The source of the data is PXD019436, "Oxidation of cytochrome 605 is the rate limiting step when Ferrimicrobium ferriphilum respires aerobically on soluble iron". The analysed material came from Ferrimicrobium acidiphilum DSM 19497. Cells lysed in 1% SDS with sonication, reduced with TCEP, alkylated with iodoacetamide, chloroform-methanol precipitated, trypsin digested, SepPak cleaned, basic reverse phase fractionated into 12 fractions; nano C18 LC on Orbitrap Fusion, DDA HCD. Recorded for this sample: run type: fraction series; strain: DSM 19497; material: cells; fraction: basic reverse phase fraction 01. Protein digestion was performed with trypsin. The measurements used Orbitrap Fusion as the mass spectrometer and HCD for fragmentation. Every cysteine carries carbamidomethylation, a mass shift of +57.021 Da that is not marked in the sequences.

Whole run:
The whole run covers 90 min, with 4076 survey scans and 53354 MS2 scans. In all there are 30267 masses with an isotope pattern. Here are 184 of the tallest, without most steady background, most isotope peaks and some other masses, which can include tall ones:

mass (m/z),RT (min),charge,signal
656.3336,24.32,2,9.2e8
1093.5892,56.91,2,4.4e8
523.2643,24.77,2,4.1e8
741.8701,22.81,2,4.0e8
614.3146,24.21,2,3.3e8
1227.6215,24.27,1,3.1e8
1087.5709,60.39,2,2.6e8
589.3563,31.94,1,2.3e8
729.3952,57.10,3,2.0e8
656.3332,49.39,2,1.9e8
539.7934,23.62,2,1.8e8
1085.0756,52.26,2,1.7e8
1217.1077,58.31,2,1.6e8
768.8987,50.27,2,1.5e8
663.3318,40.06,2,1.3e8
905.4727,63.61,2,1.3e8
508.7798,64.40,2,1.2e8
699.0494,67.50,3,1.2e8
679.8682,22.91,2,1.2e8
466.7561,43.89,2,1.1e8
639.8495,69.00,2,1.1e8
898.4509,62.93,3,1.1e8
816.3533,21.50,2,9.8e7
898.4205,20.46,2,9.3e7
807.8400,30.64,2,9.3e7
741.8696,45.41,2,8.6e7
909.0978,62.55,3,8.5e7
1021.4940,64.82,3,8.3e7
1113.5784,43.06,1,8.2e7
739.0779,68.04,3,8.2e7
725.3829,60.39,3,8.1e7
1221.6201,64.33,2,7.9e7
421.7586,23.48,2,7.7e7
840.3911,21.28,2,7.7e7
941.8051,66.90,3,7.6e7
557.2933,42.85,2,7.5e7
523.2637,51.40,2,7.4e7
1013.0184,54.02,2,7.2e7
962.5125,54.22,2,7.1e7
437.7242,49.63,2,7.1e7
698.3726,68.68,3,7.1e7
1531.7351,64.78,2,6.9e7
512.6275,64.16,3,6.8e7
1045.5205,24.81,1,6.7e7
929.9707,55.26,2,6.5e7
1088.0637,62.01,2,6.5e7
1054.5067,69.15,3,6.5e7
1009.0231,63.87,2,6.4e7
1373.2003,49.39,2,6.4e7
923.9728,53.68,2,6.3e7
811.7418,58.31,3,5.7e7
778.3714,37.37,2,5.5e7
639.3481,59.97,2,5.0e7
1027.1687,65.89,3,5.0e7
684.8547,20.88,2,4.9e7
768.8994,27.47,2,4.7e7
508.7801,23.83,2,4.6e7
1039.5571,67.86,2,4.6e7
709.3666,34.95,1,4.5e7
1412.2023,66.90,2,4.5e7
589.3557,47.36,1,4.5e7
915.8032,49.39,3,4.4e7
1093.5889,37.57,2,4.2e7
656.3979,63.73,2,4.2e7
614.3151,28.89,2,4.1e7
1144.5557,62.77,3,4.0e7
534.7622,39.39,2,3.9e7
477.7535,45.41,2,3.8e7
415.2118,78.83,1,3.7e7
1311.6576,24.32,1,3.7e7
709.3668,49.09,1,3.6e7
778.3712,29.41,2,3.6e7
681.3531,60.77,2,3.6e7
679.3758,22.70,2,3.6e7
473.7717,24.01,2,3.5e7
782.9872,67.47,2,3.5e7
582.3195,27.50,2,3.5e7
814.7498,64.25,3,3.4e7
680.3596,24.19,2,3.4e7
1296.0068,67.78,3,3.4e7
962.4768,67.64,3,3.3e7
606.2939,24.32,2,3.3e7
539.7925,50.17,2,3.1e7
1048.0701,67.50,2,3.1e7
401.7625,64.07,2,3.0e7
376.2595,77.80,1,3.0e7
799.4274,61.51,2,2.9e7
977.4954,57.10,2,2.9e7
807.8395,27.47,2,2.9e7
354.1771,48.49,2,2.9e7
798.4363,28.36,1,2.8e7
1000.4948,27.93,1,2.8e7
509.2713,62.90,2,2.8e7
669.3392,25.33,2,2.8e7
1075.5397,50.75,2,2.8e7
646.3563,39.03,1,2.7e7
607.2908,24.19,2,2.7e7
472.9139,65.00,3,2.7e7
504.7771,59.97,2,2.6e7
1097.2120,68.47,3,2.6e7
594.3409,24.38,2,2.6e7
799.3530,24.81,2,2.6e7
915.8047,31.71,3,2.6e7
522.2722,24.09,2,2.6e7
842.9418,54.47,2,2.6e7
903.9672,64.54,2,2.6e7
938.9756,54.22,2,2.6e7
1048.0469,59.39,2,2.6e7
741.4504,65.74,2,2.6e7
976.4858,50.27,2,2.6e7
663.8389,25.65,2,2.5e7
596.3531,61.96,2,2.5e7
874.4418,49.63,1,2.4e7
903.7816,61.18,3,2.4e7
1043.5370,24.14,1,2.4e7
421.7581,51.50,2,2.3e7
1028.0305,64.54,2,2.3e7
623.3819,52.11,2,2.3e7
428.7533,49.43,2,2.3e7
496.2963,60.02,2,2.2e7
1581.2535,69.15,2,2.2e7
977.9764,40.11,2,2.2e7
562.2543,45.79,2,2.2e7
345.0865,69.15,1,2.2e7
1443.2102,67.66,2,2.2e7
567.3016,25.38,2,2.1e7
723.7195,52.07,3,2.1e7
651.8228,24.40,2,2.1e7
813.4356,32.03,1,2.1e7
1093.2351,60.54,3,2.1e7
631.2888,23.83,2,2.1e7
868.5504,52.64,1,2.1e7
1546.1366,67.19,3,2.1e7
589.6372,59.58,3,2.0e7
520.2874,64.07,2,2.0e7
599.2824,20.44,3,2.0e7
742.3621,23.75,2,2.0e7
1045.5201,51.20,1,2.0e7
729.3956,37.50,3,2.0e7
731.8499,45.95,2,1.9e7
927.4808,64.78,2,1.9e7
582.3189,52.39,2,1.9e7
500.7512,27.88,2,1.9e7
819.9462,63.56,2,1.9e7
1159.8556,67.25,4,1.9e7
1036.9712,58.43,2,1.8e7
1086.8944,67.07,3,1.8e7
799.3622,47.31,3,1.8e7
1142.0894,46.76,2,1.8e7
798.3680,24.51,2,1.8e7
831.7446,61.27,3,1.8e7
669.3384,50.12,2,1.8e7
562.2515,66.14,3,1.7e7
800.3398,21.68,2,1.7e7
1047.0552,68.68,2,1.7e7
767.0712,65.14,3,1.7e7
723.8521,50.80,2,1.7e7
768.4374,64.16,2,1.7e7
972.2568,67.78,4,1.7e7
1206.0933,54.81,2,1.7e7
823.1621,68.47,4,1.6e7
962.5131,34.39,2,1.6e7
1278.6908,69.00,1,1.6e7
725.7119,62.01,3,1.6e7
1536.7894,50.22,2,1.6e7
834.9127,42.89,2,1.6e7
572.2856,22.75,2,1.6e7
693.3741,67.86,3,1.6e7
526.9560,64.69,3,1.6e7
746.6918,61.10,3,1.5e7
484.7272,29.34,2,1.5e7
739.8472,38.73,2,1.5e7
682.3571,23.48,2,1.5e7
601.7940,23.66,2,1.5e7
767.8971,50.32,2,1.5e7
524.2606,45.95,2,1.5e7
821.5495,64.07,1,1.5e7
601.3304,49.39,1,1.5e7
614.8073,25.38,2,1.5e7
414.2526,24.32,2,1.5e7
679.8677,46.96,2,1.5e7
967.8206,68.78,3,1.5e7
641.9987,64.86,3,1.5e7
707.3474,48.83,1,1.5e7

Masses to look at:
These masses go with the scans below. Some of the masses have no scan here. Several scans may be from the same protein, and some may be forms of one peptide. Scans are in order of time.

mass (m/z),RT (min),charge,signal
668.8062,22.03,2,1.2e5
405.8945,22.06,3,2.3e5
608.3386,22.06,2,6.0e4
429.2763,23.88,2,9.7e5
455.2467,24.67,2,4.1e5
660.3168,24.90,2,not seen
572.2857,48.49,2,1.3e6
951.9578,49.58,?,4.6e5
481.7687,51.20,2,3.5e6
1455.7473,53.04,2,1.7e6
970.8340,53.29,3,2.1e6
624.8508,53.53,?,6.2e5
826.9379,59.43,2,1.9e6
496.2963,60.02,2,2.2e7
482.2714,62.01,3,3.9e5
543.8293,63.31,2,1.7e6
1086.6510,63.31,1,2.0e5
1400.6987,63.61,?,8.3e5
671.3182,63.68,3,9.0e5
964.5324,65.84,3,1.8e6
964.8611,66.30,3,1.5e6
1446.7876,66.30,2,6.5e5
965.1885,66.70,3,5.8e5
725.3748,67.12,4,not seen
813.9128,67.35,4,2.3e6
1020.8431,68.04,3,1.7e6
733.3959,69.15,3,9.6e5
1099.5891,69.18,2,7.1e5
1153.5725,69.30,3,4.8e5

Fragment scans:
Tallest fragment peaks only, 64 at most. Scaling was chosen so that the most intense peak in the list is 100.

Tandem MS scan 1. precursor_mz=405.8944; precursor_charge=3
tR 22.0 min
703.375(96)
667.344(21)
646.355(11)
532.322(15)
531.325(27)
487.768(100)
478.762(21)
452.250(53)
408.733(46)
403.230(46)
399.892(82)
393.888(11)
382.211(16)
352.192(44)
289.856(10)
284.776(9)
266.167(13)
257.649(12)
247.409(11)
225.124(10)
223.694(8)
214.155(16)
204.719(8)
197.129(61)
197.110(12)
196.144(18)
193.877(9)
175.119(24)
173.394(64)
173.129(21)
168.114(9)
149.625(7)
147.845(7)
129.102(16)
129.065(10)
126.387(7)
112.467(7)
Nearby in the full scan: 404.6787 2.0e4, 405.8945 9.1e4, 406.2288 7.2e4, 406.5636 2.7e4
Assigned peaks:
y1 +R 175.119
y3 +LD 403.230
y4 +K 531.325
y4^2 266.167
y5 +D 646.355
y6 +G 703.375
y6^2 352.192
y7^2 +I 408.733
y8^2 +S 452.250
y9^2 +A 487.768
y9-H2O^2 478.762
b2-NH3 225.124
b4-H2O 382.211
b7-H2O 667.344
a2 214.155
parent-H2O^3 399.892
Ranking: {"QIASIGDKLDR": 0.99}

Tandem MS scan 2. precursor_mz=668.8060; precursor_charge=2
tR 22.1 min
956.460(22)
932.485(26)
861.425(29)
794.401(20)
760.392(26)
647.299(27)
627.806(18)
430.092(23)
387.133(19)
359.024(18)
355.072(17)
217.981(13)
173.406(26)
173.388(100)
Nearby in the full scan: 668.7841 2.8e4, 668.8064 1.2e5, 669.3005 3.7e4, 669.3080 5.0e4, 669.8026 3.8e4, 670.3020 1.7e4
Assigned peaks:
y5 647.299
y6 +L 760.392
y7 +T 861.425
y8 +A 932.485
b3-H2O 387.133
Ranking: {"EQM(ox)ATLN(deam)EVER": 0.85}

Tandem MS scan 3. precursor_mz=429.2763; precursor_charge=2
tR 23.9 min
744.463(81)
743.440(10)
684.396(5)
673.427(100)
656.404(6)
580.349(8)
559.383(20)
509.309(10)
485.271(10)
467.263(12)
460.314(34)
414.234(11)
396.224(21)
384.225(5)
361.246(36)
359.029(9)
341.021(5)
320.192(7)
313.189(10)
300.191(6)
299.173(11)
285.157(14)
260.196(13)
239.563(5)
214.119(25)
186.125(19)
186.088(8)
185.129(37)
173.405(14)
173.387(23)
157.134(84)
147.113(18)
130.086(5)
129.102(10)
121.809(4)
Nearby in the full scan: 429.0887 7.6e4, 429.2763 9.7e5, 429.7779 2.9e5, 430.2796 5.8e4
Assigned peaks:
y1 +K 147.113
y2 +I 260.196
y3 +T 361.246
y4 +V 460.314
y5 +V 559.383
y6 +N 673.427
y7 +A 744.463
b2 +LA 185.129
b3 +N 299.173
y1-H2O 129.102
y1-NH3 130.086
y6-NH3 656.404
b6-H2O 580.349
a2 157.134
AN internal 186.088
NV-CO internal 186.125
NV internal 214.119
ANV internal 285.157
VVT internal 300.191
NVV internal 313.189
ANVV internal 384.225
NVVT internal 414.234
Ranking: {"LANVVTIK": 0.99}

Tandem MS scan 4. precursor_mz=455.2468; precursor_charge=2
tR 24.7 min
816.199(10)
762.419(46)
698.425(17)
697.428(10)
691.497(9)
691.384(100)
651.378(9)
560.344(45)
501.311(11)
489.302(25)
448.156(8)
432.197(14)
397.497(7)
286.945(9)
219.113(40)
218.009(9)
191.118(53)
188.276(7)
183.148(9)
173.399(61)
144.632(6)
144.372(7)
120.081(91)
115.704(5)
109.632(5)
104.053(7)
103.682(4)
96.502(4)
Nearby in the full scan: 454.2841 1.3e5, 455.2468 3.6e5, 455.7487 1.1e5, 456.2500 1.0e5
Assigned peaks:
y4 489.302
y5 +A 560.344
y6 +M 691.384
y7 +A 762.419
b2 +FA 219.113
a2 191.118
imm(M) 104.053
imm(F) 120.081
Ranking: {"FAMATQIK": 0.98}

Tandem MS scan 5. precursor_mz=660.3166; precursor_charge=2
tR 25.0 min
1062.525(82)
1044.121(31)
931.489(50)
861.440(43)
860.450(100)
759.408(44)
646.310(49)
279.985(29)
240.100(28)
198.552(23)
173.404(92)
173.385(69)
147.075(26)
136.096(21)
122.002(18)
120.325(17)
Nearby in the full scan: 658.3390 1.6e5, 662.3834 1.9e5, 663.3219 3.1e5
Assigned peaks:
y5 646.310
y6 +L 759.408
y7 +T 860.450
y8 +A 931.489
y9 +M 1062.525
b2-H2O 240.100
Ranking: {"EQMATLNEVER": 0.99}

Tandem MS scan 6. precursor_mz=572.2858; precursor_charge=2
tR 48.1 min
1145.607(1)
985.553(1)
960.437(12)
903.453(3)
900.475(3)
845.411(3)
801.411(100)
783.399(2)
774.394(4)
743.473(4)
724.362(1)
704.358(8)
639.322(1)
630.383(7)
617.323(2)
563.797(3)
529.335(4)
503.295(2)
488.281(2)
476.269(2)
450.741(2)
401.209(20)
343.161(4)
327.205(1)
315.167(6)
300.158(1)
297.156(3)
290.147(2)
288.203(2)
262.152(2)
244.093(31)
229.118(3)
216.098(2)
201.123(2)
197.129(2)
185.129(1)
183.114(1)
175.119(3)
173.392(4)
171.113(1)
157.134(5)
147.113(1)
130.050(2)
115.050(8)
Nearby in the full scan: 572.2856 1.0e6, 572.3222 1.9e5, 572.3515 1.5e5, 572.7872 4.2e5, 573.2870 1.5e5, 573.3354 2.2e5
Assigned peaks:
y1 +R 175.119
y2 +L 288.203
y4 +AE 488.281
y5 +E 617.323
y6 +S 704.358
y7 +P 801.411
y7^2 401.209
y8 +V 900.475
y8^2 450.741
b2 +GG 115.050
b3 +E 244.093
b4 +V 343.161
y5-H2O^2 300.158
y7-H2O 783.399
a3 216.098
a4 315.167
VP internal 197.129
EV-CO internal 201.123
EV internal 229.118
Ranking: {"GGEVPSEAELR": 0.99}

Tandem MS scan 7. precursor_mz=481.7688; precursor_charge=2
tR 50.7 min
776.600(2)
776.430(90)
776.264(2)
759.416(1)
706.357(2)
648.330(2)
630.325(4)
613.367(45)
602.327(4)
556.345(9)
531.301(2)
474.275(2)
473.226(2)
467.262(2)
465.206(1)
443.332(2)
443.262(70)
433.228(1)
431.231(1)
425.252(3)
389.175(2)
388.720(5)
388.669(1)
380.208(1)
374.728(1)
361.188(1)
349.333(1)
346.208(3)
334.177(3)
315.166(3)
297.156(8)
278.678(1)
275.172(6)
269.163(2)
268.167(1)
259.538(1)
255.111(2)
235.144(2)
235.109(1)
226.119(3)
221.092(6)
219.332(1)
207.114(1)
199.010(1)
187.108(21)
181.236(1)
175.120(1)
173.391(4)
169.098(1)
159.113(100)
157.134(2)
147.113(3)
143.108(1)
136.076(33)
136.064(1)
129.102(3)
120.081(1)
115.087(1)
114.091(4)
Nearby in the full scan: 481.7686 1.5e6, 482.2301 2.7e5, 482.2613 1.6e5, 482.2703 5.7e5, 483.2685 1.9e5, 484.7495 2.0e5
Assigned peaks:
y1 +K 147.113
y3 +GA 275.172
y4 +A 346.208
y5 +P 443.262
y6 +L 556.345
y6^2 278.678
y7 +G 613.367
y8 +Y 776.430
y8^2 388.720
b2 +SV 187.108
y1-H2O 129.102
y8-NH3^2 380.208
b2-H2O 169.098
a2 159.113
YG internal 221.092
PAG internal 226.119
GLP internal 268.167
PAGA internal 297.156
YGL internal 334.177
YGLP internal 431.231
imm(Y) 136.076
Ranking: {"SVYGLPAGAK": 0.99}

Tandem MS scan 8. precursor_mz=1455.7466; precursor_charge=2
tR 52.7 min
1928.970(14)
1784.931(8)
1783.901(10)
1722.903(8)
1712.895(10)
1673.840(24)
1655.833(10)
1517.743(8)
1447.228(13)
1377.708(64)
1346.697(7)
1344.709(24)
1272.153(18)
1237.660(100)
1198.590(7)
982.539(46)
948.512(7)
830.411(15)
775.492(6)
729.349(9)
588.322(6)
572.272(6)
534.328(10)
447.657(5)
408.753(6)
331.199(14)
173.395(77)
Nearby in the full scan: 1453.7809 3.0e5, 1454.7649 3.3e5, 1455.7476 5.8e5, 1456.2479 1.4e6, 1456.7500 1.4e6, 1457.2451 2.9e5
Assigned peaks:
y3 +PSK 331.199
y5 +AW 588.322
y9 982.539
y12 +PGT 1237.660
y17 1712.895
y25^2 1272.153
y27^2 +PN 1377.708
b7 729.349
b8 +T 830.411
b17 1673.840
b20 +PGT 1928.970
b17-H2O 1655.833
parent-NH3^2 1447.228
Ranking: {"GVPNPTYTPSLASSSTIPGTPPTVAWPSK": 0.90}

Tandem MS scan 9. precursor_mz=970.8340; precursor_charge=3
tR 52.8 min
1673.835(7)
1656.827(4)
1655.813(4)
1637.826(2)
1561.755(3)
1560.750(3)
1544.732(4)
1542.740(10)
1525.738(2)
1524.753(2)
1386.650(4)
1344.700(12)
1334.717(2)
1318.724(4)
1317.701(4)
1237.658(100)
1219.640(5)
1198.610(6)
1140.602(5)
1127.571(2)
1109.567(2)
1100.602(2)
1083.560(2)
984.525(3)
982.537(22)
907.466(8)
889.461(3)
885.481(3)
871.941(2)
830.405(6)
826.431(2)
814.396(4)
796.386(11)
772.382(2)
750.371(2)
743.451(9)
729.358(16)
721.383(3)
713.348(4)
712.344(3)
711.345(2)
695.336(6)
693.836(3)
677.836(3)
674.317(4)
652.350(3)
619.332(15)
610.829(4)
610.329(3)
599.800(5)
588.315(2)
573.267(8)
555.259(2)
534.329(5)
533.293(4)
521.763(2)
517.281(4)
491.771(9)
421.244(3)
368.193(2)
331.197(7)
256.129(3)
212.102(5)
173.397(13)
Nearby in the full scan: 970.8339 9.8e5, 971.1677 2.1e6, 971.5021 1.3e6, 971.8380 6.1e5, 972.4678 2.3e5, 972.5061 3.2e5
Same neutral mass as scan 8, in a different charge state and at about the same time. Recurring here: scan 8's b7, b8, b17, y3, y5, y9 and y12.
Assigned peaks:
y3 +PSK 331.197
y4 +W 517.281
y5 +A 588.315
y8 +PTV 885.481
y9 +P 982.537
y9^2 491.771
y11 +GT 1140.602
y12 +P 1237.658
y12^2 619.332
b4 368.193
b7 +PTY 729.358
b8 +T 830.405
b11 +PSL 1127.571
b12 +A 1198.610
b16 1560.750
b17 +I 1673.835
y10-H2O^2 533.293
y12-H2O 1219.640
y12-H2O^2 610.329
b7-H2O 711.345
b11-H2O 1109.567
b16-H2O 1542.740
b17-H2O 1655.813
b17-NH3 1656.827
PN internal 212.102
PGT internal 256.129
PNPTY internal 573.267
PNPTYT internal 674.317
y12-H2O^2 M+1 610.829
b16 M+1 1561.755
Ranking: {"GVPNPTYTPSLASSSTIPGTPPTVAWPSK": 0.90}

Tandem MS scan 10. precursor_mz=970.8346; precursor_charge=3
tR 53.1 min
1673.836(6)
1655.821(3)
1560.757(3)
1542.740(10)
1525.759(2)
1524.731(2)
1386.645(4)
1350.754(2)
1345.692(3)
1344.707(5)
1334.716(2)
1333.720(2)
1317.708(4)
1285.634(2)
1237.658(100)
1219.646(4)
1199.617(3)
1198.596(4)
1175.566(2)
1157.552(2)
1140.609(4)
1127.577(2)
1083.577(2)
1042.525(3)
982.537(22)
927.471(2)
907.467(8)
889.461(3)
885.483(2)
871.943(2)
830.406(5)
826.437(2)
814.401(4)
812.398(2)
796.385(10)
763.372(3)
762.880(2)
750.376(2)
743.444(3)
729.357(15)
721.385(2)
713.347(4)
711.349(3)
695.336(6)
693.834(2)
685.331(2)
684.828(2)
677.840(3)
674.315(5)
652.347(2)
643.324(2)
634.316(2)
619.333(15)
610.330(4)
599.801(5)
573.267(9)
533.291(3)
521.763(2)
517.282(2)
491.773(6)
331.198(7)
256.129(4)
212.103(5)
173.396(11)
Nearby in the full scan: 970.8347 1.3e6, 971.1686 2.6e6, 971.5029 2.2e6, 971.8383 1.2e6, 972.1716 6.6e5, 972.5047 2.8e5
The same precursor as scan 9 and at about the same time. Recurring here: scan 9's y3, y4, y8, y9, y9^2, y11, y12 and y12^2.
Assigned peaks:
y3 +PSK 331.198
y4 +W 517.282
y8 885.483
y9 +P 982.537
y9^2 491.773
y10 +T 1083.577
y11 +G 1140.609
y12 +P 1237.658
y12^2 619.333
y13 +I 1350.754
b7 729.357
b8 +T 830.406
b11 +PSL 1127.577
b13 +AS 1285.634
b16 +SST 1560.757
b17 +I 1673.836
y10-H2O^2 533.291
y12-H2O 1219.646
y12-H2O^2 610.330
y13-NH3 1333.720
b7-H2O 711.349
b8-H2O 812.398
b16-H2O 1542.740
b17-H2O 1655.821
PN internal 212.103
PGT internal 256.129
PNPTY internal 573.267
PPTVAW internal 652.347
PNPTYT internal 674.315
y13-NH3 M+1 1334.716
Ranking: {"GVPNPTYTPSLASSSTIPGTPPTVAWPSK": 0.99}

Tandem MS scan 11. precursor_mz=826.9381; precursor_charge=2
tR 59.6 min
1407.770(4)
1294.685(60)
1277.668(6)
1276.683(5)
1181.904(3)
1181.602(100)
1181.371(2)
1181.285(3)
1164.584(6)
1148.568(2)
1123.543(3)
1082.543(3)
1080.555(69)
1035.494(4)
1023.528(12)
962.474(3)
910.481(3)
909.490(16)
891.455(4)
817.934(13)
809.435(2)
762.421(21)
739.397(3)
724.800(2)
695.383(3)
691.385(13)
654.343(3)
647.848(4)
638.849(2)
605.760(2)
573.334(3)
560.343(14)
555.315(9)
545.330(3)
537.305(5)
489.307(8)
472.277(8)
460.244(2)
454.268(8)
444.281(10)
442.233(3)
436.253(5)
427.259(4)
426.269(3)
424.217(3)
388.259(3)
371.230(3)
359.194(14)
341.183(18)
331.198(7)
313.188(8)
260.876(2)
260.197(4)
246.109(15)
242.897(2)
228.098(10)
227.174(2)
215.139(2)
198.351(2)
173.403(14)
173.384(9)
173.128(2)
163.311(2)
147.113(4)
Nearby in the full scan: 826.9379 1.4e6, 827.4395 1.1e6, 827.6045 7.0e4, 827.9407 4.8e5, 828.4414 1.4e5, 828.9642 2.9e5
Compared with scan 4, the neutral mass is about 743.38 Da heavier. Shared peaks include that scan's y4, y5, y6 and y7.
Assigned peaks:
y1 +K 147.113
y2 +I 260.197
y3 +Q 388.259
y4 +T 489.307
y5 +A 560.343
y6 +M 691.385
y7 +A 762.421
y8 +F 909.490
y9 +N 1023.528
y10 +G 1080.555
y11 +T 1181.602
y12 +L 1294.685
y12^2 647.848
y13 +I 1407.770
b3 +TGS 246.109
b4 +I 359.194
b5 +L 472.277
b6 +T 573.334
b9 +GNF 891.455
b12 +AMA 1164.584
y3-NH3 371.230
y12-H2O 1276.683
y12-NH3 1277.668
y12-H2O^2 638.849
y13-H2O^2 695.383
y14-NH3^2 739.397
b3-H2O 228.098
b4-H2O 341.183
b5-H2O 454.268
b6-H2O 555.315
a4 331.198
a5 444.281
a6 545.330
parent-H2O^2 817.934
LT internal 215.139
IL internal 227.174
Ranking: {"TGSILTGNFAMATQIK": 0.99}

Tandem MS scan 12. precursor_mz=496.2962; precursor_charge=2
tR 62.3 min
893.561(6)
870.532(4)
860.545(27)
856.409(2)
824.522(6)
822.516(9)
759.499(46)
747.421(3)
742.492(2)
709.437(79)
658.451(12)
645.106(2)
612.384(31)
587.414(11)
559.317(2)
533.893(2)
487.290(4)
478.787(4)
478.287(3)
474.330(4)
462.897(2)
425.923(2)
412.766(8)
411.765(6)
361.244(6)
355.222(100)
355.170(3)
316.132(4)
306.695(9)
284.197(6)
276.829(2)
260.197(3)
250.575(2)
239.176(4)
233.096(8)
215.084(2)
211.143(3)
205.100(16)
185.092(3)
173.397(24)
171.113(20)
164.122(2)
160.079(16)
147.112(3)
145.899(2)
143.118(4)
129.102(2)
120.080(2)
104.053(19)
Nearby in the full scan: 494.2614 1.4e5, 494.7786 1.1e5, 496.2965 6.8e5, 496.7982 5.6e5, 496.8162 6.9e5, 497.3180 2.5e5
Assigned peaks:
y1 +K 147.112
y2 +L 260.197
y3 +T 361.244
y4 +L 474.330
y5 +L 587.414
y6 +A 658.451
y7 +T 759.499
y8 +T 860.545
b2 +MT 233.096
y1-H2O 129.102
b2-H2O 215.084
b3-H2O 316.132
a2 205.100
parent-H2O^2 487.290
imm(M) 104.053
Ranking: {"MTTALLTLK": 0.99}
Likely also present: VALPPGLGLR (2+), giving b2 171.113, b3 284.197, y6 612.384, y7 709.437, y8 822.516, y9 893.561

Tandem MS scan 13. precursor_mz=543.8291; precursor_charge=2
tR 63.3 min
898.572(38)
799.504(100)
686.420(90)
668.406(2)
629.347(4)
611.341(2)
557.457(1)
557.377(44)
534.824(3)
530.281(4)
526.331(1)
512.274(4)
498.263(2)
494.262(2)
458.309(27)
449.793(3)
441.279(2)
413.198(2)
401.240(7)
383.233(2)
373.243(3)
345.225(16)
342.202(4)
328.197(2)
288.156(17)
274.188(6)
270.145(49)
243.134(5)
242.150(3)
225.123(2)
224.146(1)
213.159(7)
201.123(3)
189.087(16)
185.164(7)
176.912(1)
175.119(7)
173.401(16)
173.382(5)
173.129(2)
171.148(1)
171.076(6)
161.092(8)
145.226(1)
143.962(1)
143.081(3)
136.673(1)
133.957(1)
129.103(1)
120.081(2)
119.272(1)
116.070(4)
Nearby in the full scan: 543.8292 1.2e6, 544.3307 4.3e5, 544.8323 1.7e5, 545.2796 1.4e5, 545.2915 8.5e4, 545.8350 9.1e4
Assigned peaks:
y1 +R 175.119
y2 +V 274.188
y3 +A 345.225
y4 +L 458.309
y5 +V 557.377
y6 +E 686.420
y7 +L 799.504
y8 +V 898.572
y8^2 449.793
b2 +ST 189.087
b3 +V 288.156
b4 +L 401.240
b5 +E 530.281
b6 +V 629.347
y3-NH3 328.197
y4-NH3 441.279
y6-H2O 668.406
b2-H2O 171.076
b3-H2O 270.145
b4-H2O 383.233
b5-H2O 512.274
b6-H2O 611.341
a2 161.092
a4 373.243
parent-H2O^2 534.824
TV-CO internal 173.129
VL-CO internal 185.164
TV internal 201.123
VL internal 213.159
LE-H2O internal 225.123
LE internal 243.134
VLE internal 342.202
Ranking: {"STVLEVLAVR": 0.99}

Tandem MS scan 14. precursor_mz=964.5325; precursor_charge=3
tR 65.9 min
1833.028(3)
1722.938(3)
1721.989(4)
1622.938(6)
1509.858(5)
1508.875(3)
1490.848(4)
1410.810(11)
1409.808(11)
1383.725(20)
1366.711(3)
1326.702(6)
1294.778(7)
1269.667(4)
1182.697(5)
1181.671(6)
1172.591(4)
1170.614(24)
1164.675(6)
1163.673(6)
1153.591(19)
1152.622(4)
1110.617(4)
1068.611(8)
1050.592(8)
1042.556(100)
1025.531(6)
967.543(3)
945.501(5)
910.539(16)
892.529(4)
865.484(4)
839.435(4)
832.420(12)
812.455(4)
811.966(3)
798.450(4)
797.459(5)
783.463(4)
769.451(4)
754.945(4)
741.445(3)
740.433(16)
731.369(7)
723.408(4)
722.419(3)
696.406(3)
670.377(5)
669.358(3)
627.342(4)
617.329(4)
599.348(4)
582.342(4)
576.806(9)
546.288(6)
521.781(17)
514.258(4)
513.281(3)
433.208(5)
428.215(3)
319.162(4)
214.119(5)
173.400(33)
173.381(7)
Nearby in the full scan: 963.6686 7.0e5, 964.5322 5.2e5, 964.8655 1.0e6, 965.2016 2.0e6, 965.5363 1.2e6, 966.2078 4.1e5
Assigned peaks:
y3 +DGK 319.162
y4 +N 433.208
y5 +L 546.288
y6 +A 617.329
y7 +N 731.369
y8 +T 832.420
y9 +L 945.501
y10 +P 1042.556
y10^2 521.781
y11 +Q 1170.614
y12 +V 1269.667
y13 +G 1326.702
y14 +G 1383.725
b5 514.258
b6 +L 627.342
b7 +L 740.433
b8 +G 797.459
b9 +L 910.539
b11 +GT 1068.611
b13 +IL 1294.778
b14 +D 1409.808
b15 +V 1508.875
b17 +GG 1622.938
b18 +V 1721.989
y10-NH3 1025.531
y11-NH3 1153.591
y11-H2O^2 576.806
y14-NH3 1366.711
b7-H2O 722.419
b7-NH3 723.408
b9-H2O 892.529
b11-H2O 1050.592
b12-H2O 1163.673
b12-NH3 1164.675
b15-H2O 1490.848
b19-NH3 1833.028
VGG internal 214.119
b14 M+1 1410.810
Ranking: {"LGQSQLLGLGTILDVGGVQPLTNALNDGK": 0.99}

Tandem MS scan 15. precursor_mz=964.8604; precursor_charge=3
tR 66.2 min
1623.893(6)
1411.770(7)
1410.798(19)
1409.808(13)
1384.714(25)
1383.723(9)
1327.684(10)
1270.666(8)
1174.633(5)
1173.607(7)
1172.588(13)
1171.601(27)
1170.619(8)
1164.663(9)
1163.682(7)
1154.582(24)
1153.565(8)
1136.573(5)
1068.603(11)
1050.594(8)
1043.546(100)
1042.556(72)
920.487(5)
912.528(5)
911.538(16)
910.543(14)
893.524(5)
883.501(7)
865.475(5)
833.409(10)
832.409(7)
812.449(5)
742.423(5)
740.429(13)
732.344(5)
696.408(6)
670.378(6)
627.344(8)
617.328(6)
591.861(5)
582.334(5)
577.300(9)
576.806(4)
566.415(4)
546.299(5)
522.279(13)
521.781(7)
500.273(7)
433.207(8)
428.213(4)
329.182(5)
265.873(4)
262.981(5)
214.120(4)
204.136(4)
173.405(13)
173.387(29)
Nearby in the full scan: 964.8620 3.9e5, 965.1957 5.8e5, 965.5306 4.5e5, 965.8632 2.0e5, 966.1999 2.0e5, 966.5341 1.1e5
Compared with scan 14, this peptide measures about 0.98 Da heavier. The peaks in common include scan 14's b6, b7, b9, b11, b14, y4, y5 and y6. Shifted by that mass, divided by the ion's charge: that scan's y7 to 732.344, y8 to 833.409, y10 to 1043.546, y10^2 to 522.279, y11 to 1171.601.
Assigned peaks:
y2 +GK 204.136
y4 +ND 433.207
y5 +L 546.299
y6 +A 617.328
y7 +N(deam) 732.344
y8 +T 833.409
y10 +PL 1043.546
y10^2 522.279
y11 +Q 1171.601
y12 +V 1270.666
y13 +G 1327.684
y14 +G 1384.714
y26^3 865.475
b6 627.344
b7 +L 740.429
b9 +GL 910.543
b11 +GT 1068.603
b14 +ILD 1409.808
y11-H2O 1153.565
y11-NH3 1154.582
y11-H2O^2 577.300
b9-NH3 893.524
b11-H2O 1050.594
b12-H2O 1163.682
b12-NH3 1164.663
VGG internal 214.120
SQL internal 329.182
Ranking: {"LGQSQLLGLGTILDVGGVQPLTN(deam)ALNDGK": 0.95}

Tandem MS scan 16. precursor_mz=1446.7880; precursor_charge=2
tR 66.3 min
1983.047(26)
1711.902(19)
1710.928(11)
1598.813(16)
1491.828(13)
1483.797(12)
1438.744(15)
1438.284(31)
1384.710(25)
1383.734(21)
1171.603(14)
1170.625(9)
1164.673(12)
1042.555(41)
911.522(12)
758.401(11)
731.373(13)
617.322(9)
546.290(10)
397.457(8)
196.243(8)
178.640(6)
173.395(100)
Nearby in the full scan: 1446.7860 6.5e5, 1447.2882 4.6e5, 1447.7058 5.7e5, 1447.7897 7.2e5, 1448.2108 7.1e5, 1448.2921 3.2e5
The same neutral mass as scan 15, at another charge and at about the same time. A modification may sit on another residue here, which would move the fragments between the two sites. Shared peaks include scan 15's y5, y6, y11 and y14.
Assigned peaks:
y5 546.290
y6 +A 617.322
y7 +N 731.373
y10 +PLT 1042.555
y11 +Q(deam) 1171.603
y14 +GGV 1384.710
y15 +V 1483.797
y16 +D 1598.813
y17 +L 1711.902
y20 +GTI 1983.047
b12-NH3 1164.673
b15-NH3 1491.828
parent-NH3^2 1438.284
Ranking: {"LGQSQLLGLGTILDVGGVQ(deam)PLTNALNDGK": 0.85}

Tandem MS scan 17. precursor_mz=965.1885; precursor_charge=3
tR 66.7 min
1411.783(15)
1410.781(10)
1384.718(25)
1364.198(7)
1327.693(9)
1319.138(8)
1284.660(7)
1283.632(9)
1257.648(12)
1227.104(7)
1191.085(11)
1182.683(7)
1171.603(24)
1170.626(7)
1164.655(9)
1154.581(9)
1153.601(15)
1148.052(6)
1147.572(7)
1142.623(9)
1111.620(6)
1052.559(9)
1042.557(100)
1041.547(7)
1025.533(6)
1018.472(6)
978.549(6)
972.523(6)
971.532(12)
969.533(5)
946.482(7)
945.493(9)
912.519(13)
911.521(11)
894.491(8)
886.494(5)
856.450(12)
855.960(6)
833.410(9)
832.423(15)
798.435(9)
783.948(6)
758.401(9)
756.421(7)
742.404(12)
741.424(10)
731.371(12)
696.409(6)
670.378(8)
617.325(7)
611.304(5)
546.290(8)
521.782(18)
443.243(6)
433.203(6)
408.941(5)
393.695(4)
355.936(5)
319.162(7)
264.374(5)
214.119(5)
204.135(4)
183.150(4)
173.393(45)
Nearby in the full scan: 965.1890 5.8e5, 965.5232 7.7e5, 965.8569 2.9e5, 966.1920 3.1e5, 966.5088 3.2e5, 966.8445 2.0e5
Relative to scan 16, the neutral mass is about 0.98 Da heavier. Shared peaks include scan 16's y5, y6, y7, y10, y11 and y14.
Assigned peaks:
y2 +GK 204.135
y3 +D 319.162
y4 +N 433.203
y5 +L 546.290
y6 +A 617.325
y7 +N 731.371
y8 +T 832.423
y9 +L 945.493
y10 +P 1042.557
y10^2 521.782
y11 +Q(deam) 1171.603
y13 +GV 1327.693
y14 +G 1384.718
y15^2 +V 742.404
y17^2 +LD 856.450
b7 741.424
b8 +G 798.435
b9 +L 911.521
b12 +GTI 1182.683
b14 +LD 1410.781
y10-NH3 1025.533
y11-H2O 1153.601
y11-NH3 1154.581
b6-NH3 611.304
b9-NH3 894.491
b11-NH3 1052.559
b12-H2O 1164.655
VGG internal 214.119
b14 M+1 1411.783
Ranking: {"LGQ(deam)SQLLGLGTILDVGGVQ(deam)PLTNALNDGK": 0.60, "LGQSQ(deam)LLGLGTILDVGGVQ(deam)PLTNALNDGK": 0.35}
Same sequence; the site is what is uncertain.

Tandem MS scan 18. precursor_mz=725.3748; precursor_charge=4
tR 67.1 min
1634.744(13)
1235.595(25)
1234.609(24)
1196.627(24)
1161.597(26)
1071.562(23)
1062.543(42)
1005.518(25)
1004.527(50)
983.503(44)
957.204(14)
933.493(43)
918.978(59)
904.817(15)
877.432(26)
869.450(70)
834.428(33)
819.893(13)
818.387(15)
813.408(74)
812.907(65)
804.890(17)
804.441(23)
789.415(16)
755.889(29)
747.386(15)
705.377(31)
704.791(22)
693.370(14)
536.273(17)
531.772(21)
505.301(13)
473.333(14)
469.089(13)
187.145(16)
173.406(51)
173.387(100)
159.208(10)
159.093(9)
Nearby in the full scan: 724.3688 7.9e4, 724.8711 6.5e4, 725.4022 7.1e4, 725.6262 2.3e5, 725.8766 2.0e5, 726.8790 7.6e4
Assigned peaks:
y12^2 755.889
y13^2 +N 812.907
y14^2 +L 869.450
y15^2 +V 918.978
y16^2 +E 983.503
y23^3 904.817
b7 834.428
b8 +V 933.493
b9 +E 1062.543
b9^2 531.772
b10 +V 1161.597
imm(W) 159.093
y13^2 M+1 813.408
Ranking: {"WAIHPTQVEVLNDVYRPTQELFDK": 0.90}

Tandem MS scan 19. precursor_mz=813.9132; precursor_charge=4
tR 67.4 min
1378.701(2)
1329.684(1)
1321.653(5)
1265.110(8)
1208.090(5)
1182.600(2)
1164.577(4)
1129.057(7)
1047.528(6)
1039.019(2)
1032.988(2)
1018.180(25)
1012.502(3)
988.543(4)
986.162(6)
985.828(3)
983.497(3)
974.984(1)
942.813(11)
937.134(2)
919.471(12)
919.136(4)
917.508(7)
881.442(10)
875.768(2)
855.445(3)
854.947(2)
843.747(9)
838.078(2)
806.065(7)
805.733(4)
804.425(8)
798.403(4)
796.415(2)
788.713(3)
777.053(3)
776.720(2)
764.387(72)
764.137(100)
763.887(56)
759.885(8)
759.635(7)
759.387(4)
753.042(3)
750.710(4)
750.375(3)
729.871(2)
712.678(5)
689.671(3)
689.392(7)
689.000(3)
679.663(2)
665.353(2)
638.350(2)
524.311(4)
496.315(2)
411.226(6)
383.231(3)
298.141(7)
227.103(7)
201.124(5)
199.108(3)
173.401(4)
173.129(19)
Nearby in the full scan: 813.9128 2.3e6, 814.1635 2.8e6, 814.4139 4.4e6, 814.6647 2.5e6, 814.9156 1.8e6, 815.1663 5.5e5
Assigned peaks:
y7 689.392
y8 +D 804.425
y9 +L 917.508
y10 +A 988.543
y13 +FGH 1329.684
y13^2 665.353
y14^2 +E 729.871
y15^2 +H 798.403
y16^2 +L 854.947
y17^2 +E 919.471
y18^2 +Q 983.497
y19^2 +Q 1047.528
y20^2 +Y 1129.057
y20^3 753.042
y21^2 +A 1164.577
y21^3 776.720
y22^2 +S 1208.090
y22^3 805.733
y23^2 +N 1265.110
y23^3 843.747
y24^2 +L 1321.653
y24^3 881.442
y25^3 +L 919.136
y26^3 +A 942.813
y27^3 +E 985.828
y28^3 +P 1018.180
y28^4 763.887
b2 +TV 201.124
y18-NH3^2 974.984
y19-NH3^2 1039.019
a2 173.129
PEA internal 298.141
PEAL internal 411.226
PEALL internal 524.311
PEALLN internal 638.350
y28^4 M+1 764.137
y28^4 M+2 764.387
y21^3 M+1 777.053
y22^3 M+1 806.065
y16^2 M+1 855.445
y27^3 M+1 986.162
Ranking: {"TVPEALLNSAYQQELHEFGHALDGSGISLR": 0.99}

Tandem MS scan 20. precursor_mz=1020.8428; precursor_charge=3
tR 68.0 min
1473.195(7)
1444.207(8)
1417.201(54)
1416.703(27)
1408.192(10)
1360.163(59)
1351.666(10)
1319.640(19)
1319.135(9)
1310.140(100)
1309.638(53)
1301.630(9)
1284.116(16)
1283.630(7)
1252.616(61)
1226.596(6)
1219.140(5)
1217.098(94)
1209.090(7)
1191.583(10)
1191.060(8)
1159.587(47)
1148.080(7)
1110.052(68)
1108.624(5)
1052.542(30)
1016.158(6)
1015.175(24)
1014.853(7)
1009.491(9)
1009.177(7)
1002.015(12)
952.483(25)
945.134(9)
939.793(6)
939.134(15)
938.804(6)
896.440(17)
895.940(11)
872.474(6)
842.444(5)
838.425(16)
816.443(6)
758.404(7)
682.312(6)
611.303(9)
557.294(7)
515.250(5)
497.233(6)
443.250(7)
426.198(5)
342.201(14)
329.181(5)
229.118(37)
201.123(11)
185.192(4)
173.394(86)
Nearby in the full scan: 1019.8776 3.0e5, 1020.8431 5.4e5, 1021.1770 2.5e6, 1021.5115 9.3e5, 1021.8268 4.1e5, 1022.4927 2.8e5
Assigned peaks:
y14^2 838.425
y15^2 +D 895.940
y16^2 +I 952.483
y17^2 +V 1002.015
y18^2 +T 1052.542
y19^2 +D 1110.052
y20^2 +V 1159.587
y21^2 +D 1217.098
y22^2 +A 1252.616
y23^2 +N 1309.638
y24^2 +T 1360.163
y25^2 +L 1416.703
b2 +VE 229.118
b3 +L 342.201
b4 +T 443.250
b5 +N 557.294
y4-NH3 515.250
y7-H2O 842.444
y25-NH3^2 1408.192
b6-NH3 611.303
a2 201.123
parent-NH3^3 1015.175
LTN internal 329.181
y15^2 M+1 896.440
y23^2 M+1 1310.140
y25^2 M+1 1417.201
Ranking: {"VELTNADVDTVIDSIREQMATLNEVER": 0.99}

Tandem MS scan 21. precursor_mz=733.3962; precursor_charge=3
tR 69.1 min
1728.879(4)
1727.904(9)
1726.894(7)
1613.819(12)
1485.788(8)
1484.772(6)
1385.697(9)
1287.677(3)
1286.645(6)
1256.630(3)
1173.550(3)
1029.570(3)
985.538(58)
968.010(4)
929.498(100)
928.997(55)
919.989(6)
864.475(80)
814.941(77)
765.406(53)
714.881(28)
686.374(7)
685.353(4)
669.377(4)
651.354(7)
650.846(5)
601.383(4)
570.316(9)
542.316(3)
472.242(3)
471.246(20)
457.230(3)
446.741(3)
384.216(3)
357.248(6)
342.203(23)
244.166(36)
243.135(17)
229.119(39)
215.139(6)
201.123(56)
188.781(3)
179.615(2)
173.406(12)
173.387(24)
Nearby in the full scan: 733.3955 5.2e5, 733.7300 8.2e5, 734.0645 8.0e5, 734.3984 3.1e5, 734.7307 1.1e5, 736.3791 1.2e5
Assigned peaks:
y2 +PK 244.166
y3 +L 357.248
y11^2 650.846
y12^2 +A 686.374
y13^2 +G 714.881
y14^2 +T 765.406
y15^2 +V 814.941
y16^2 +V 864.475
y17^2 +E 928.997
y18^2 +L 985.538
b2 +DI 229.119
b3 +L 342.203
b4 +E 471.246
b5 +V 570.316
b6 +V 669.377
y17-H2O^2 919.989
a2 201.123
a5 542.316
LE-CO internal 215.139
LE internal 243.135
y17^2 M+1 929.498
Ranking: {"DILEVVTGAGERLDEIMLPK": 0.99}

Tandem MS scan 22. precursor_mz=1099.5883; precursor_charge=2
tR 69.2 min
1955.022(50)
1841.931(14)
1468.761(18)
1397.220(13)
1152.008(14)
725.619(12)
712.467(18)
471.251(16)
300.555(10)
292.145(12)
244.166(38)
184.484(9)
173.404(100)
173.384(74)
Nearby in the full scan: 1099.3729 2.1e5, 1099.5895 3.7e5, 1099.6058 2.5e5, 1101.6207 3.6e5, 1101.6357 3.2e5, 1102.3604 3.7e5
Assigned peaks:
y2 +PK 244.166
b4 471.251
b14 1468.761
b17 +EIM 1841.931
b18 +L 1955.022
Ranking: {"DILEVVTGAGERLDEIMLPK": 0.60}

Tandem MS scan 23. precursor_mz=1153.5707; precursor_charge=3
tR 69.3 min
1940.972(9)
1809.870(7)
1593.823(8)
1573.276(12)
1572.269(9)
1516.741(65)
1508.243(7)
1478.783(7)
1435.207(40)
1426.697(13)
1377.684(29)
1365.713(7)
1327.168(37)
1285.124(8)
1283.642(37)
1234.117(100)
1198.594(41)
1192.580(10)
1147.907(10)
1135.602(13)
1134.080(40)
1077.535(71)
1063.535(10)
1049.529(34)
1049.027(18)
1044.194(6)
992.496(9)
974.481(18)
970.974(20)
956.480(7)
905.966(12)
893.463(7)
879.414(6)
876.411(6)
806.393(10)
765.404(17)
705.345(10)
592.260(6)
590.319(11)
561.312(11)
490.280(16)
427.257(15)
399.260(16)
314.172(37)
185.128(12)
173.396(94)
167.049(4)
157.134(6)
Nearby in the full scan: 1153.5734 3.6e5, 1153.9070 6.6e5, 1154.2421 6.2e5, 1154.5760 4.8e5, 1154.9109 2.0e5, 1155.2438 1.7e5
Assigned peaks:
y4 490.280
y5 +A 561.312
y7 +GF 765.404
y12 1365.713
y13 +L 1478.783
y14 +D 1593.823
y16 +SE 1809.870
y17 +M 1940.972
y17^2 970.974
y19^2 +GV 1049.027
y20^2 +G 1077.535
y21^2 +L 1134.080
y22^2 +E 1198.594
y23^2 +A 1234.117
y24^2 +V 1283.642
y25^2 +S 1327.168
y26^2 +T 1377.684
y27^2 +D 1435.207
y28^2 +Y 1516.741
y29^2 +I 1573.276
b2 +LA 185.128
b3 +E 314.172
b4 +I 427.257
b5 +Y 590.319
b6 +D 705.345
b7 +T 806.393
b9 +SV 992.496
b10 +A 1063.535
b11 +E 1192.580
y27-NH3^2 1426.697
y28-NH3^2 1508.243
b9-H2O 974.481
a2 157.134
a4 399.260
parent-NH3^3 1147.907
y19^2 M+1 1049.529
Ranking: {"LAEIYDTSVAELGGVMSEDLTEELKGFAPAFR": 0.99}

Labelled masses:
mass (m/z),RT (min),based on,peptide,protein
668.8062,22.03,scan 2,EQM(ox)ATLN(deam)EVER,tig
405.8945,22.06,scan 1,QIASIGDKLDR,smc2
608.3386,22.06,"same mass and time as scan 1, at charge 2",QIASIGDKLDR,smc2
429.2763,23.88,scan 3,LANVVTIK,tig
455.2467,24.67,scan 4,FAMATQIK,D-alanyl-D-alanine carboxypeptidase (A0A0D8FWD0)
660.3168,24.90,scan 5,EQMATLNEVER,tig
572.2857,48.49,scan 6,GGEVPSEAELR,Bacterial proteasome activator (A0A0D8FSK4)
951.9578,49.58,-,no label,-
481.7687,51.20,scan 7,SVYGLPAGAK,D-alanyl-D-alanine carboxypeptidase (A0A0D8FWD0)
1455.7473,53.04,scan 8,GVPNPTYTPSLASSSTIPGTPPTVAWPSK,D-alanyl-D-alanine carboxypeptidase (A0A0D8FWD0)
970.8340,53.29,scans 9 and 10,GVPNPTYTPSLASSSTIPGTPPTVAWPSK,D-alanyl-D-alanine carboxypeptidase (A0A0D8FWD0)
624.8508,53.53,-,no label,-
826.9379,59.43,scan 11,TGSILTGNFAMATQIK,D-alanyl-D-alanine carboxypeptidase (A0A0D8FWD0)
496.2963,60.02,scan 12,MTTALLTLK,D-alanyl-D-alanine carboxypeptidase (A0A0D8FWD0)
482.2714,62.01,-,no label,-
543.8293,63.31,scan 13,STVLEVLAVR,tig
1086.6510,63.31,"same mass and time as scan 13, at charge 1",STVLEVLAVR,tig
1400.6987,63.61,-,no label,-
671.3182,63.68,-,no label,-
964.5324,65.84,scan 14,LGQSQLLGLGTILDVGGVQPLTNALNDGK,D-alanyl-D-alanine carboxypeptidase (A0A0D8FWD0)
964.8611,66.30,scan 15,LGQSQLLGLGTILDVGGVQPLTN(deam)ALNDGK,D-alanyl-D-alanine carboxypeptidase (A0A0D8FWD0)
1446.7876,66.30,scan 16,LGQSQLLGLGTILDVGGVQ(deam)PLTNALNDGK,D-alanyl-D-alanine carboxypeptidase (A0A0D8FWD0)
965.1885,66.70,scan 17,LGQ(deam)SQLLGLGTILDVGGVQ(deam)PLTNALNDGK (site uncertain),D-alanyl-D-alanine carboxypeptidase (A0A0D8FWD0)
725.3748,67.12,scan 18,WAIHPTQVEVLNDVYRPTQELFDK,mcl1
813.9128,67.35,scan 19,TVPEALLNSAYQQELHEFGHALDGSGISLR,tig
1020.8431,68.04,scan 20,VELTNADVDTVIDSIREQMATLNEVER,tig
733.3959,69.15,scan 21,DILEVVTGAGERLDEIMLPK,mcl1
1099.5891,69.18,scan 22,DILEVVTGAGERLDEIMLPK (uncertain),"mcl1, if the peptide is right"
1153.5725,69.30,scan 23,LAEIYDTSVAELGGVMSEDLTEELKGFAPAFR,Bacterial proteasome activator (A0A0D8FSK4)

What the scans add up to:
- Scans 2, 3, 5, 13, 19 and 20: 5 peptides of Trigger factor (tig, A0A0D8FY46). These scans cover residues 132-158, 233-242, 302-331 and 419-426 of its 460 residues.
- Scans 4, 7, 8, 9, 10, 11, 12, 14, 15, 16 and 17: 6 peptides of D-alanyl-D-alanine carboxypeptidase (FEAC_08450, A0A0D8FWD0). These scans cover residues 51-79, 109-117, 273-317 and 377-386 of its 421 residues.
- Scans 6 and 23: 2 peptides of Bacterial proteasome activator (FEAC_21080, A0A0D8FSK4). These scans cover residues 68-110 of its 161 residues.
- Scans 18 and 21: 2 peptides of Malyl-CoA lyase (mcl1, A0A0D8FWP4). These scans cover residues 84-103 and 237-260 of its 313 residues. Scan 22 may belong here too.